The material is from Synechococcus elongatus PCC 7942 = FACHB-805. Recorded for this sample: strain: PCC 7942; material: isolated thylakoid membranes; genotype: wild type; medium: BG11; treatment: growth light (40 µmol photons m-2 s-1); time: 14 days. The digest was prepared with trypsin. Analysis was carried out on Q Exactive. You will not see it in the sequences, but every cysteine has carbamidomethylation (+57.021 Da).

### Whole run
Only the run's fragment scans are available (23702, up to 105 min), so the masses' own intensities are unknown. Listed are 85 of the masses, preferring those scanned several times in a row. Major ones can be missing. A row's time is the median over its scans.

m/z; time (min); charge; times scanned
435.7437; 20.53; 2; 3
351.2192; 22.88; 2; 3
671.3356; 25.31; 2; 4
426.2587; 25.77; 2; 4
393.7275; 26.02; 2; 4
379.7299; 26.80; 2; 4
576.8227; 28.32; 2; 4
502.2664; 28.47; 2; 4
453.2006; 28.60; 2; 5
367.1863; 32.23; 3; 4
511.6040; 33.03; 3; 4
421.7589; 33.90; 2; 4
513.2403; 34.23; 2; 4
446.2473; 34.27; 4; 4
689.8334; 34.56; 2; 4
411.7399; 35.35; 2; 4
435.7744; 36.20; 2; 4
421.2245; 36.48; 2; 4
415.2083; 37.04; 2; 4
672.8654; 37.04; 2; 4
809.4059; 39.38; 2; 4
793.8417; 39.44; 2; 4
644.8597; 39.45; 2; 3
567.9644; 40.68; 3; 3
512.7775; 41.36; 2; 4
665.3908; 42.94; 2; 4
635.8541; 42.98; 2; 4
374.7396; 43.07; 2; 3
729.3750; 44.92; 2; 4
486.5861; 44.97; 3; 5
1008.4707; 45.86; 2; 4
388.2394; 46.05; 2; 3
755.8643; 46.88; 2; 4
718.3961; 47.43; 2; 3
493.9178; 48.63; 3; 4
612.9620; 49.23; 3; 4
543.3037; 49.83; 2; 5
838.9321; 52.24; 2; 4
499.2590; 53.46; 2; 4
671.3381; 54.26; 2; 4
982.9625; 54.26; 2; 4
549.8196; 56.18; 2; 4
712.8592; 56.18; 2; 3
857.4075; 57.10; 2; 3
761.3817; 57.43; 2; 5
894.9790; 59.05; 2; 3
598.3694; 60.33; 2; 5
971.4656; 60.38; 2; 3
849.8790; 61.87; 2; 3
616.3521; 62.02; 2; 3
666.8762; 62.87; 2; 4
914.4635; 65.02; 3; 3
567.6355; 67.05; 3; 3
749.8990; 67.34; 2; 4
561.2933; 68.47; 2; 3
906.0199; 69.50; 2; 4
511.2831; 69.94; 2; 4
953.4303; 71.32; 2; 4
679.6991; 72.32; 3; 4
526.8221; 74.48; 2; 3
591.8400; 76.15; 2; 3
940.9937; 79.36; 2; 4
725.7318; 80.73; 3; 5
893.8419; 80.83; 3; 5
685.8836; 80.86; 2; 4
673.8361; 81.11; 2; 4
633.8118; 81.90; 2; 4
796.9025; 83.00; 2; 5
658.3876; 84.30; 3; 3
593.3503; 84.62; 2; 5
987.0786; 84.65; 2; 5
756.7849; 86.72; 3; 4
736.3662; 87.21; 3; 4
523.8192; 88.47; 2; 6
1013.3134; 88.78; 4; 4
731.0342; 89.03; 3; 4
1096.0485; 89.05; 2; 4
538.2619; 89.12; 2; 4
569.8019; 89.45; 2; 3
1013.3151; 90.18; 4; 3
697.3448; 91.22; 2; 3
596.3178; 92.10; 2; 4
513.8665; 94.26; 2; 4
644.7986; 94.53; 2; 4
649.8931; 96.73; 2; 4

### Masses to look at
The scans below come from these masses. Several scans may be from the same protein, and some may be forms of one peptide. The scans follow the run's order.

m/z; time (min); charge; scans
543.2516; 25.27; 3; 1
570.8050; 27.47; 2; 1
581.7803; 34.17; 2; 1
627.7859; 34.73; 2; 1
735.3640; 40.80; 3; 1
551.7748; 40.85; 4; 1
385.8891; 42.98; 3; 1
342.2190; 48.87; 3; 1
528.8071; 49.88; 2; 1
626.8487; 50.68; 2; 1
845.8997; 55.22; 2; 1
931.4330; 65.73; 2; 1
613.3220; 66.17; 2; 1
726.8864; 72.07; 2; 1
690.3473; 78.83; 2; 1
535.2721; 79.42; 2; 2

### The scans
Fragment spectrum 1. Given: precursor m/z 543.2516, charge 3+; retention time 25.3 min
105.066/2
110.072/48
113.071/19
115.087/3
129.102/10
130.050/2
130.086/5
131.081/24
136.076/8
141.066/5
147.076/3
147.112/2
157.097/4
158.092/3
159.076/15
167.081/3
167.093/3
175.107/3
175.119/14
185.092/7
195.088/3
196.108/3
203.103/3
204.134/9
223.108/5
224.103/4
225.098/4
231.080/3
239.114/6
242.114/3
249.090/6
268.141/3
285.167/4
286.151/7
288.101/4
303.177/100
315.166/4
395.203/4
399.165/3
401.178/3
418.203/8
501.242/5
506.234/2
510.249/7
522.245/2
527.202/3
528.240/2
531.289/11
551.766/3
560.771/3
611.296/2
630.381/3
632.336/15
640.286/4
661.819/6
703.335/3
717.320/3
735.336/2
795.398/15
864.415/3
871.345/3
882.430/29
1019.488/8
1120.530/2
Plausible peptides: {"GTM[+15.9949]TTTHSYTLDQR": 0.99}
From: Glyceraldehyde-3-phosphate dehydrogenase (gap2, Q9R6W2)
Peak identities: 110.072 Imm-H, 131.081 a2, 136.076 Imm-Y, 141.066 b2-18, 158.092 y1-17, 159.076 b2, 175.107 internal TT-28, 175.119 y1, 185.092 internal TT-18, 203.103 internal TT, 225.098 internal HS, 231.080 internal TM[+15.9949]-18, 239.114 internal TH, 242.114 b3-64, 249.090 internal TM[+15.9949], 285.167 y2-18, 286.151 y2-17, 288.101 b3-18, 303.177 y2, 401.178 y3-17, 418.203 y3, 501.242 y8-18^2+, 510.249 y8^2+, 531.289 y4, 551.766 y9-18^2+, 560.771 y9^2+, 611.296 y10^2+, 632.336 y5, 661.819 y11^2+, 703.335 y12-64^2+, 735.336 y12^2+, 795.398 y6, 864.415 y7-18, 882.430 y7, 1019.488 y8, 1120.530 y9

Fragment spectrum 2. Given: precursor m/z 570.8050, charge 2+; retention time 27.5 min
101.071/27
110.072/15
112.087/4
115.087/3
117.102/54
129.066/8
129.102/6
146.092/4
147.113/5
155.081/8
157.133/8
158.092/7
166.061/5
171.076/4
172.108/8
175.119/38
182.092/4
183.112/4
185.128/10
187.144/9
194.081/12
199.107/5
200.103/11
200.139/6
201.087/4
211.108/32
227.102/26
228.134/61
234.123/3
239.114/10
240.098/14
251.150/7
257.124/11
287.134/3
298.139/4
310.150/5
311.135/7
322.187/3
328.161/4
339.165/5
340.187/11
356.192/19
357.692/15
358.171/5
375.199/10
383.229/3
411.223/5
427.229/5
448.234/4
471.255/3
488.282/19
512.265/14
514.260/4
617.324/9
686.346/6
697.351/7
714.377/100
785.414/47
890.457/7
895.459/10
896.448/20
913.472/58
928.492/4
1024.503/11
Plausible peptides: {"VQQAPEIAER": 0.99}
From: Nitrilase-like (Synpcc7942_2358, Q31KN1)
Peak identities: 101.071 Imm-Q, 112.087 Imm-R-17, 157.133 internal IA-28, 158.092 y1-17, 172.108 internal QA-28, 175.119 y1, 185.128 internal IA, 199.107 internal PE-28, 200.103 internal QA, 200.139 a2, 201.087 internal AE, 211.108 b2-17, 227.102 internal PE, 228.134 b2, 257.124 internal QQ, 287.134 y2-17, 298.139 internal APE, 328.161 internal QQA, 339.165 b3-17, 340.187 internal PEI, 356.192 b3, 357.692 y6^2+, 358.171 y3-17, 375.199 y3, 411.223 internal APEI, 427.229 b4, 448.234 y8-18^2+, 471.255 y4-17, 488.282 y4, 512.265 y9-18^2+, 617.324 y5, 697.351 y6-17, 714.377 y6, 785.414 y7, 895.459 y8-18, 896.448 y8-17, 913.472 y8, 1024.503 y9-17

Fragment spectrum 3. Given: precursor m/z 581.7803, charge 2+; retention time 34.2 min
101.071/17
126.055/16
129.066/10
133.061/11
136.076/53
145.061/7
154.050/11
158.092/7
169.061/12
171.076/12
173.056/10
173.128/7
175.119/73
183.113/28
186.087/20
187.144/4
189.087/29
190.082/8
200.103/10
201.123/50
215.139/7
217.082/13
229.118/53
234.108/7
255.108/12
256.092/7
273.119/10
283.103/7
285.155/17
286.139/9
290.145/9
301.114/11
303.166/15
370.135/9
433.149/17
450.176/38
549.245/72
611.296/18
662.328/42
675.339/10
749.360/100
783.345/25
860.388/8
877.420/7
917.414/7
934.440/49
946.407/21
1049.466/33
Plausible peptides: {"LDGQSIVCDR": 0.99}
From: 4a-hydroxytetrahydrobiopterin dehydratase (Synpcc7942_1636, Q31MQ3)
Peak identities: 101.071 Imm-Q, 145.061 internal DG-28, 158.092 y1-17, 173.056 internal DG, 175.119 y1, 186.087 internal GQ, 201.123 a2, 229.118 b2, 273.119 y2-17, 286.139 b3, 290.145 y2, 301.114 internal DGQ, 433.149 y3-17, 450.176 y3, 549.245 y4, 662.328 y5, 749.360 y6, 860.388 y7-17, 877.420 y7, 917.414 y8-17, 934.440 y8, 1049.466 y9

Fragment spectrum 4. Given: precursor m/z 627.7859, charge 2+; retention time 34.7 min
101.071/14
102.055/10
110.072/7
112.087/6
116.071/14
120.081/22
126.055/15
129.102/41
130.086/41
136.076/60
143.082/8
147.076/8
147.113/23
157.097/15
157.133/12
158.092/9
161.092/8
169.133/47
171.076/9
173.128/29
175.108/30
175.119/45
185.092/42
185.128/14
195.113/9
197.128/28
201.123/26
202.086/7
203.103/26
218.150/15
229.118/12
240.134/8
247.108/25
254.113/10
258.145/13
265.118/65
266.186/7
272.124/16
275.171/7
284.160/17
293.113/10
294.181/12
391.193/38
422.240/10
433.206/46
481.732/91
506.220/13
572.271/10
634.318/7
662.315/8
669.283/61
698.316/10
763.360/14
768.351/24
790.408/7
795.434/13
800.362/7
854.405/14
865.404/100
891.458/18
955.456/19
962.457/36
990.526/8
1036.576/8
Plausible peptides: {"EYPPVYDSER": 0.99}
From: Nitrilase-like (Synpcc7942_2358, Q31KN1)
Peak identities: 102.055 a1, 112.087 Imm-R-17, 136.076 Imm-Y, 158.092 y1-17, 169.133 internal PV-28, 175.119 y1, 195.113 internal PP, 197.128 internal PV, 265.118 a2, 293.113 b2, 294.181 internal PPV, 391.193 y3, 433.206 y7^2+, 481.732 y8^2+, 506.220 y4, 572.271 internal PPVYD, 669.283 y5, 768.351 y6, 865.404 y7, 962.457 y8

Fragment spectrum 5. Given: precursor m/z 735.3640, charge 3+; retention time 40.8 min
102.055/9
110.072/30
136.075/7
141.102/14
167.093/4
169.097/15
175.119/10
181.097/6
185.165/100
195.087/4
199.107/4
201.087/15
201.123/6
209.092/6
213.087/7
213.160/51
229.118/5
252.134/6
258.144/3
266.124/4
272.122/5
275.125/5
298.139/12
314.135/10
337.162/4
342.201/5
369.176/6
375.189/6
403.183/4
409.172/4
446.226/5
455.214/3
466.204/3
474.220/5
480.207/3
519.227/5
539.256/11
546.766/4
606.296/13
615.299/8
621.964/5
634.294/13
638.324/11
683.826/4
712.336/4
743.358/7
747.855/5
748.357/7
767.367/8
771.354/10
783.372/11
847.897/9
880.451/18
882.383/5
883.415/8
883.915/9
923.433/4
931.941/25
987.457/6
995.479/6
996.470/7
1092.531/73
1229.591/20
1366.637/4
Plausible peptides: {"LVEPAEAAGHHPDLEVSYNR": 0.99}
From: 4a-hydroxytetrahydrobiopterin dehydratase (Synpcc7942_1636, Q31MQ3)
Peak identities: 102.055 Imm-E, 110.072 Imm-H, 136.075 Imm-Y, 141.102 internal PA-28, 167.093 internal GH-28, 169.097 internal PA, 175.119 y1, 185.165 a2, 195.087 internal GH, 201.087 internal AE, 201.123 internal VE-28, 213.087 internal PD, 213.160 b2, 229.118 internal VE, 266.124 internal AGH, 272.122 internal AEA, 275.125 internal HH, 298.139 internal EPA, 337.162 internal AAGH, 342.201 b3, 369.176 internal PAEA, 403.183 internal AGHH, 455.214 internal PDLE, 539.256 y4, 546.766 y9^2+, 606.296 y10-18^2+, 615.299 y10^2+, 638.324 y5, 683.826 y11^2+, 712.336 y12^2+, 747.855 y13^2+, 748.357 y13^2+ 13C, 767.367 y6, 783.372 y14^2+, 847.897 y15^2+, 880.451 y7, 883.415 y16^2+, 883.915 y16^2+ 13C, 923.433 y17-17^2+, 931.941 y17^2+, 987.457 y18-18^2+, 995.479 y8, 996.470 y18^2+, 1092.531 y9, 1229.591 y10, 1366.637 y11

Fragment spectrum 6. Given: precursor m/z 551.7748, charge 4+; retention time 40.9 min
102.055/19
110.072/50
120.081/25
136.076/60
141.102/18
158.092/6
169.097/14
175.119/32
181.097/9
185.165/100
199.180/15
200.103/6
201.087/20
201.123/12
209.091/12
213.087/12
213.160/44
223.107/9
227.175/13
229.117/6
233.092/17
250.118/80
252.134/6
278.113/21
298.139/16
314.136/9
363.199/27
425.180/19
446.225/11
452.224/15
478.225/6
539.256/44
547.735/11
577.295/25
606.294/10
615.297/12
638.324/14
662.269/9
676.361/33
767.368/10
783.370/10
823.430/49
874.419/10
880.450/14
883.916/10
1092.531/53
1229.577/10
The same neutral mass as scan 5, at another charge and at about the same time. The peaks in common include scan 5's y4, y5, y6, y7, y9, y10, y10^2+ and y14^2+.
Plausible peptides: {"LVEPAEAAGHHPDLEVSYNR": 0.99}
From: 4a-hydroxytetrahydrobiopterin dehydratase (Synpcc7942_1636, Q31MQ3)
Peak identities: 102.055 Imm-E, 110.072 Imm-H, 136.076 Imm-Y, 141.102 internal PA-28, 158.092 y1-17, 169.097 internal PA, 175.119 y1, 185.165 a2, 200.103 internal AAG, 201.087 internal AE, 201.123 internal VE-28, 213.087 internal PD, 213.160 b2, 229.117 internal VE, 250.118 internal YN-28, 278.113 internal YN, 298.139 internal EPA, 452.224 y3, 539.256 y4, 606.294 y10-18^2+, 615.297 y10^2+, 638.324 y5, 767.368 y6, 783.370 y14^2+, 880.450 y7, 1092.531 y9, 1229.577 y10

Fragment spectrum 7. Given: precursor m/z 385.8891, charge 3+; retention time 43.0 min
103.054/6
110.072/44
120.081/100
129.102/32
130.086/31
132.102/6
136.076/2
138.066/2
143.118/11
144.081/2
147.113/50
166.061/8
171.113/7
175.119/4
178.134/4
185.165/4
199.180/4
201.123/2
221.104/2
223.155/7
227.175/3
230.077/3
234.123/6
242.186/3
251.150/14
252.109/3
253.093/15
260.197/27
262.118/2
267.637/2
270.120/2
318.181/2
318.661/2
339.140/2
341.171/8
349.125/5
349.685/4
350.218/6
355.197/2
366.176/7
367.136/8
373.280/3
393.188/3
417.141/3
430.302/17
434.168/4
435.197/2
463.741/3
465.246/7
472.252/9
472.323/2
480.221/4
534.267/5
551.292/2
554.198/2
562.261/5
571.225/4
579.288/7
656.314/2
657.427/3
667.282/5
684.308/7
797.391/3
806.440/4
Plausible peptides: {"VLHDNFGIIK": 0.99}
From: Glyceraldehyde-3-phosphate dehydrogenase (gap2, Q9R6W2)
Peak identities: 110.072 Imm-H, 120.081 Imm-F, 129.102 y1-18, 130.086 y1-17, 143.118 internal GI-28, 147.113 y1, 171.113 internal GI, 185.165 a2, 199.180 internal II-28, 223.155 internal LH-28, 227.175 internal II, 230.077 internal DN, 234.123 internal NF-28, 242.186 y2-18, 251.150 internal LH, 253.093 internal HD, 260.197 y2, 262.118 internal NF, 318.181 internal FGI, 350.218 b3, 366.176 internal LHD, 367.136 internal HDN, 373.280 y3, 430.302 y4, 434.168 internal DNFG, 463.741 y8-17^2+, 465.246 b4, 472.252 y8^2+, 480.221 internal LHDN, 551.292 a5, 562.261 b5-17, 579.288 b5, 806.440 y7

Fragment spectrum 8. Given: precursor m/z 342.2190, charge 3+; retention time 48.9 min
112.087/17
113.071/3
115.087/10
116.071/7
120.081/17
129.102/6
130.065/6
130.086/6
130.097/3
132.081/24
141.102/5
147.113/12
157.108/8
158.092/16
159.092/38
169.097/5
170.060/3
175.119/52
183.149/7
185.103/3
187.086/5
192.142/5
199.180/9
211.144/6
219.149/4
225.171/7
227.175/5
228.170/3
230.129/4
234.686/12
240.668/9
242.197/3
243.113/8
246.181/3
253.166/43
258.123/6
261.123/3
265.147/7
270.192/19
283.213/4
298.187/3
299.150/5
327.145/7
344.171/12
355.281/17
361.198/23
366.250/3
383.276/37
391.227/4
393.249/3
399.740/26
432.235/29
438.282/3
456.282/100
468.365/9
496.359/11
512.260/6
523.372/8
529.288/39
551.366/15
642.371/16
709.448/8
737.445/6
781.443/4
Plausible peptides: {"LLRLPAWR": 0.99}
From: 4a-hydroxytetrahydrobiopterin dehydratase (Synpcc7942_1636, Q31MQ3)
Peak identities: 112.087 Imm-R-17, 141.102 internal PA-28, 157.108 y1-18, 158.092 y1-17, 159.092 Imm-W, 169.097 internal PA, 175.119 y1, 183.149 internal LP-28, 192.142 b3^2+, 199.180 a2, 211.144 internal LP, 227.175 b2, 230.129 internal AW-28, 242.197 internal LR-28, 258.123 internal AW, 265.147 y4^2+, 270.192 internal LR, 344.171 y2-17, 355.281 a3, 361.198 y2, 366.250 b3-17, 383.276 b3, 391.227 y6-17^2+, 399.740 y6^2+, 432.235 y3, 438.282 internal RLPA, 456.282 y7^2+, 468.365 a4, 496.359 b4, 512.260 y4-17, 529.288 y4, 642.371 y5, 781.443 y6-17

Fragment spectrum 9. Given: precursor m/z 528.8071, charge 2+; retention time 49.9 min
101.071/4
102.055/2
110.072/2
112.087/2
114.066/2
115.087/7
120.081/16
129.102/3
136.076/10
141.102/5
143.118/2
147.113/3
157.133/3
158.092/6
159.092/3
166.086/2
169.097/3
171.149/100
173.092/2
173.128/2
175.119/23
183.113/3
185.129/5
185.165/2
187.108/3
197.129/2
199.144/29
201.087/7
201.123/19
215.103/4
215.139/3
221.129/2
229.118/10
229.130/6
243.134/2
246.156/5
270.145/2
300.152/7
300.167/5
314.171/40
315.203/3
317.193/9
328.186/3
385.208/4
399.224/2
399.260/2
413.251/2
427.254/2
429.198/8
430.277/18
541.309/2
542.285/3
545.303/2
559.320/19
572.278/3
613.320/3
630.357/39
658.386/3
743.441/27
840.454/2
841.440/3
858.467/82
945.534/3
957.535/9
Plausible peptides: {"VVDLAELAAR": 0.99}
From: Glyceraldehyde-3-phosphate dehydrogenase (gap2, Q9R6W2)
Peak identities: 102.055 Imm-E, 112.087 Imm-R-17, 157.133 internal LA-28, 158.092 y1-17, 171.149 a2, 173.092 internal AE-28, 175.119 y1, 185.129 internal LA, 187.108 internal VD-28, 199.144 b2, 201.087 internal AE, 201.123 internal DL-28, 215.103 internal VD, 215.139 internal EL-28, 229.118 internal DL, 229.130 y2-17, 243.134 internal EL, 246.156 y2, 300.167 y3-17, 314.171 b3, 317.193 y3, 328.186 internal VDL, 385.208 internal AELA, 399.224 internal VDLA, 399.260 a4, 413.251 y4-17, 427.254 b4, 429.198 internal DLAE, 430.277 y4, 541.309 y5-18, 559.320 y5, 630.357 y6, 743.441 y7, 840.454 y8-18, 841.440 y8-17, 858.467 y8, 957.535 y9

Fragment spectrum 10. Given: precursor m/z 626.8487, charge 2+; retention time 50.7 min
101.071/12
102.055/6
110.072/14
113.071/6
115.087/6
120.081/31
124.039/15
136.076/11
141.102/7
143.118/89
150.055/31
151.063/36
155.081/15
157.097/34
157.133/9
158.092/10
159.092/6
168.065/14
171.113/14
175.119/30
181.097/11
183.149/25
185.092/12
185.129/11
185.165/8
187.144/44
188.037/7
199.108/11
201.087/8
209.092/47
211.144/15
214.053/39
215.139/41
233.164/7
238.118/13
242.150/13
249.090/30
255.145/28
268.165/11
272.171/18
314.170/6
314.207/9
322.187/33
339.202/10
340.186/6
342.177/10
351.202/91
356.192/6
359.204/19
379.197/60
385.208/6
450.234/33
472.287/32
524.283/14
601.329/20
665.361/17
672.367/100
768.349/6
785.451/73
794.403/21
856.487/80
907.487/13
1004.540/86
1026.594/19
Plausible peptides: {"EPGLAIAEISPR": 0.99}
From: Nitrilase-like (Synpcc7942_2358, Q31KN1)
Peak identities: 102.055 a1, 158.092 y1-17, 175.119 y1, 199.108 a2, 209.092 b2-18, 242.150 internal GLA, 255.145 y2-17, 268.165 internal PGL, 272.171 y2, 314.170 internal IAE, 339.202 internal PGLA, 342.177 y3-17, 359.204 y3, 379.197 b4-18, 385.208 internal AIAE, 450.234 b5-18, 472.287 y4, 601.329 y5, 672.367 y6, 785.451 y7, 856.487 y8, 1026.594 y10

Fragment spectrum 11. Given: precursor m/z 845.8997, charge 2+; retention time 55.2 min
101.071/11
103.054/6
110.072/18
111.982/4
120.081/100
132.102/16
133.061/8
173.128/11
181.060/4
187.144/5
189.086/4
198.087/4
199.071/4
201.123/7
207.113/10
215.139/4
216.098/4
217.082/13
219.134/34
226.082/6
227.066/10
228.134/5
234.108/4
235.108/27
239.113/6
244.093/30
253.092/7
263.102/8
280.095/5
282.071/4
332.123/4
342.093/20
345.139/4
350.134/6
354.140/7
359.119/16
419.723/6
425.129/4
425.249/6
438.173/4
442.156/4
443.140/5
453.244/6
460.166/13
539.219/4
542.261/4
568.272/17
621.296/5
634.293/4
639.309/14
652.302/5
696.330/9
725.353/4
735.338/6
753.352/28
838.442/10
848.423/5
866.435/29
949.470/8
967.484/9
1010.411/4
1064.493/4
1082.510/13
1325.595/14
Plausible peptides: {"LTTHDAGGLTDQDFSL": 0.99}
From: 4a-hydroxytetrahydrobiopterin dehydratase (Synpcc7942_1636, Q31MQ3)
Peak identities: 101.071 Imm-Q, 110.072 Imm-H, 120.081 Imm-F, 132.102 y1, 187.144 a2, 189.086 internal TD-28, 199.071 internal TD-18, 201.123 y2-18, 207.113 internal FS-28, 215.139 b2, 216.098 internal DQ-28, 217.082 internal TD, 219.134 y2, 228.134 internal GGL, 235.108 internal FS, 239.113 internal TH, 244.093 internal DQ, 253.092 internal HD, 263.102 internal DF, 332.123 internal DFS-18, 345.139 internal TDQ, 350.134 internal DFS, 354.140 internal THD, 359.119 internal DQD, 425.249 a4, 453.244 b4, 460.166 internal TDQD, 568.272 b5, 621.296 b6-18, 639.309 b6, 696.330 b7, 725.353 a8, 735.338 b8-18, 753.352 b8, 838.442 a9, 848.423 b9-18, 866.435 b9, 949.470 b10-18, 967.484 b10, 1064.493 b11-18, 1082.510 b11, 1325.595 b13

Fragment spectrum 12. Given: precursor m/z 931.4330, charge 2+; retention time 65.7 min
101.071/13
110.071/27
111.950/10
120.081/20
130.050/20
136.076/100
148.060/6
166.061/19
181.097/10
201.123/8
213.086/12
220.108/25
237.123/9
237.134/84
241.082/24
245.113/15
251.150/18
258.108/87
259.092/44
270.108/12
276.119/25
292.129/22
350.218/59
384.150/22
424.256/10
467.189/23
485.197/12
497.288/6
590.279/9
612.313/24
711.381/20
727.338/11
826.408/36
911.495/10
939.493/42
Plausible peptides: {"VHLFDVDLPDGNTYQE": 0.99}
From: Nitrilase-like (Synpcc7942_2358, Q31KN1)
Peak identities: 101.071 Imm-Q, 110.071 Imm-H, 120.081 Imm-F, 130.050 y1-18, 136.076 Imm-Y, 148.060 y1, 213.086 internal PD, 237.134 b2, 251.150 internal HL, 258.108 y2-18, 259.092 y2-17, 270.108 internal PDG, 276.119 y2, 292.129 internal YQ, 350.218 b3, 384.150 internal PDGN, 485.197 internal PDGNT, 497.288 b4, 612.313 b5, 711.381 b6, 826.408 b7, 911.495 a8, 939.493 b8

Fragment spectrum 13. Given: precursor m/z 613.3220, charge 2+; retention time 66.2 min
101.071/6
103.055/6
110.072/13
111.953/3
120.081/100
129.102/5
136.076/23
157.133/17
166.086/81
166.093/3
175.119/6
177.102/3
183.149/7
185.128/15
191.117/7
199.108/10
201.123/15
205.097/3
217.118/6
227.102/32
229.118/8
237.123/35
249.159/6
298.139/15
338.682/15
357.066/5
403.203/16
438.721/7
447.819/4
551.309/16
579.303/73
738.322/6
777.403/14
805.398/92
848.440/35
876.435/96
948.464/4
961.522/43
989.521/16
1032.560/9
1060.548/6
Plausible peptides: {"RFAGFPEAIAF": 0.99}
From: 4a-hydroxytetrahydrobiopterin dehydratase (Synpcc7942_1636, Q31MQ3)
Peak identities: 120.081 Imm-F, 157.133 internal AI-28, 166.086 y1, 177.102 internal GF-28, 185.128 internal AI, 199.108 internal PE-28, 205.097 internal GF, 227.102 internal PE, 237.123 y2, 298.139 internal PEA, 338.682 b6^2+, 403.203 b7^2+, 438.721 b8^2+, 551.309 a5, 579.303 b5, 777.403 a7, 805.398 b7, 848.440 a8, 876.435 b8, 961.522 a9, 989.521 b9, 1032.560 a10, 1060.548 b10

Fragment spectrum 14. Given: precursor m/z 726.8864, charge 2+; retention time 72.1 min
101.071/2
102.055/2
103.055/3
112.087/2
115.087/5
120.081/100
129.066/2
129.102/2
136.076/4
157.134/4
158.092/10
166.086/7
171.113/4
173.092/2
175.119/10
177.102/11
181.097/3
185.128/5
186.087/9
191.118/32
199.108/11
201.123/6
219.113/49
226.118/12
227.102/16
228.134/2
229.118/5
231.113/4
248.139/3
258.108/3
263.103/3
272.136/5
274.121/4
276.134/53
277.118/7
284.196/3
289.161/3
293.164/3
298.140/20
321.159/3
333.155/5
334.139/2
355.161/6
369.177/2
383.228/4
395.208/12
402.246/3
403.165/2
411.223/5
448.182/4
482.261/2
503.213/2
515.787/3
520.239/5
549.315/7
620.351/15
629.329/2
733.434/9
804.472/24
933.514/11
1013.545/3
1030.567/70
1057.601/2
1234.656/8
Plausible peptides: {"FAGFPEAIAFLNR": 0.99}
From: 4a-hydroxytetrahydrobiopterin dehydratase (Synpcc7942_1636, Q31MQ3)
Peak identities: 101.071 internal AG-28, 102.055 Imm-E, 112.087 Imm-R-17, 120.081 Imm-F, 129.066 internal AG, 157.134 internal AI-28, 158.092 y1-17, 175.119 y1, 185.128 internal AI, 191.118 a2, 199.108 internal PE-28, 219.113 b2, 227.102 internal PE, 228.134 internal LN, 248.139 a3, 272.136 y2-17, 276.134 b3, 289.161 y2, 298.140 internal PEA, 402.246 y3, 411.223 internal PEAI, 482.261 internal PEAIA, 515.787 y9^2+, 549.315 y4, 620.351 y5, 629.329 internal PEAIAF, 733.434 y6, 804.472 y7, 933.514 y8, 1013.545 y9-17, 1030.567 y9, 1234.656 y11

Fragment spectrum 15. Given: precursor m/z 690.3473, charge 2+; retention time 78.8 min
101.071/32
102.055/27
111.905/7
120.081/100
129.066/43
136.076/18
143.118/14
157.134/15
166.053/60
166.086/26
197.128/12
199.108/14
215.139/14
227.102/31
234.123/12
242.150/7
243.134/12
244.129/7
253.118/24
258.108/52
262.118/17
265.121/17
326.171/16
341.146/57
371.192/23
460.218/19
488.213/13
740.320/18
Plausible peptides: {"GAELVGLPENFSF": 0.99}
From: Nitrilase-like (Synpcc7942_2358, Q31KN1)
Peak identities: 101.071 a2, 102.055 Imm-E, 120.081 Imm-F, 129.066 b2, 166.086 y1, 199.108 internal PE-28, 215.139 internal EL-28, 227.102 internal PE, 234.123 internal NF-28, 243.134 internal EL, 253.118 y2, 258.108 b3, 262.118 internal NF, 341.146 internal PEN, 371.192 b4, 488.213 internal PENF, 740.320 y6

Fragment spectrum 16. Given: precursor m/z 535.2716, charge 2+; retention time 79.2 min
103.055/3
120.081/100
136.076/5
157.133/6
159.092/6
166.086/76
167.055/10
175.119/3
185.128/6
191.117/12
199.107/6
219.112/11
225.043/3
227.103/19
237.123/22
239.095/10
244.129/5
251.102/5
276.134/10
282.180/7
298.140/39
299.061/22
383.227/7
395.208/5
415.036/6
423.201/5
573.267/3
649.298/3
Relative to scan 13, this peptide measures about 156.10 Da lighter. Shared peaks include scan 13's y1 and y2. Moved by the same mass: scan 13's b5 to 423.201 (b4 here), b7 to 649.298 (b6 here).
Plausible peptides: {"FAGFPEAIAF": 0.99}
From: 4a-hydroxytetrahydrobiopterin dehydratase (Synpcc7942_1636, Q31MQ3)
Peak identities: 120.081 Imm-F, 157.133 internal AI-28, 166.086 y1, 185.128 internal AI, 191.117 a2, 199.107 internal PE-28, 219.112 b2, 227.103 internal PE, 237.123 y2, 276.134 b3, 298.140 internal PEA, 395.208 a4, 423.201 b4, 649.298 b6

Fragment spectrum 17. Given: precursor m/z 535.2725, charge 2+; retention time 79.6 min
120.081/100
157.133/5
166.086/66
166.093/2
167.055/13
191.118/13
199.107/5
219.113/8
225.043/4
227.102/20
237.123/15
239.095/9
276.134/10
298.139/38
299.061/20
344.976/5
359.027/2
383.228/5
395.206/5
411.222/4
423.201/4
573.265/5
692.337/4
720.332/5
The same precursor as scan 16 and at about the same time. The peaks in common include scan 16's b2, b3, b4, y1 and y2.
Plausible peptides: {"FAGFPEAIAF": 0.99}
From: 4a-hydroxytetrahydrobiopterin dehydratase (Synpcc7942_1636, Q31MQ3)
Peak identities: 120.081 Imm-F, 166.086 y1, 191.118 a2, 199.107 internal PE-28, 219.113 b2, 227.102 internal PE, 237.123 y2, 276.134 b3, 298.139 internal PEA, 395.206 a4, 411.222 internal PEAI, 423.201 b4, 692.337 a7, 720.332 b7

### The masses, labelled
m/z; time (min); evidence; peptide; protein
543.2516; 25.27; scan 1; GTM[+15.9949]TTTHSYTLDQR; gap2
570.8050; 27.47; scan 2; VQQAPEIAER; Nitrilase-like (Q31KN1)
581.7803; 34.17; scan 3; LDGQSIVCDR; 4a-hydroxytetrahydrobiopterin dehydratase (Q31MQ3)
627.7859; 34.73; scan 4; EYPPVYDSER; Nitrilase-like (Q31KN1)
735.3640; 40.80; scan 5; LVEPAEAAGHHPDLEVSYNR; 4a-hydroxytetrahydrobiopterin dehydratase (Q31MQ3)
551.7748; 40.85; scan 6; LVEPAEAAGHHPDLEVSYNR; 4a-hydroxytetrahydrobiopterin dehydratase (Q31MQ3)
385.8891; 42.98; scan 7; VLHDNFGIIK; gap2
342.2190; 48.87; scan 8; LLRLPAWR; 4a-hydroxytetrahydrobiopterin dehydratase (Q31MQ3)
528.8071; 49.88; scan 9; VVDLAELAAR; gap2
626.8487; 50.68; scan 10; EPGLAIAEISPR; Nitrilase-like (Q31KN1)
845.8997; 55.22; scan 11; LTTHDAGGLTDQDFSL; 4a-hydroxytetrahydrobiopterin dehydratase (Q31MQ3)
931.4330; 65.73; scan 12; VHLFDVDLPDGNTYQE; Nitrilase-like (Q31KN1)
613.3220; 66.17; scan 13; RFAGFPEAIAF; 4a-hydroxytetrahydrobiopterin dehydratase (Q31MQ3)
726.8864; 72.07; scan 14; FAGFPEAIAFLNR; 4a-hydroxytetrahydrobiopterin dehydratase (Q31MQ3)
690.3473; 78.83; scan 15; GAELVGLPENFSF; Nitrilase-like (Q31KN1)
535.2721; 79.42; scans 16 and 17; FAGFPEAIAF; 4a-hydroxytetrahydrobiopterin dehydratase (Q31MQ3)

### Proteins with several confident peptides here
- Scans 1, 7 and 9: 3 peptides of Glyceraldehyde-3-phosphate dehydrogenase (gap2, Q9R6W2). These scans cover residues 166-189 and 326-335 of its 339 residues.
- Scans 2, 4, 10, 12 and 15: 5 peptides of Nitrilase-like (Synpcc7942_2358, Q31KN1). These scans cover residues 35-47, 55-64, 114-129, 138-147 and 241-252 of its 276 residues.
- Scans 3, 5, 6, 8, 11, 13, 14, 16 and 17: 7 peptides of 4a-hydroxytetrahydrobiopterin dehydratase (Synpcc7942_1636, Q31MQ3). These scans cover residues 57-108 and 113-128 of its 135 residues.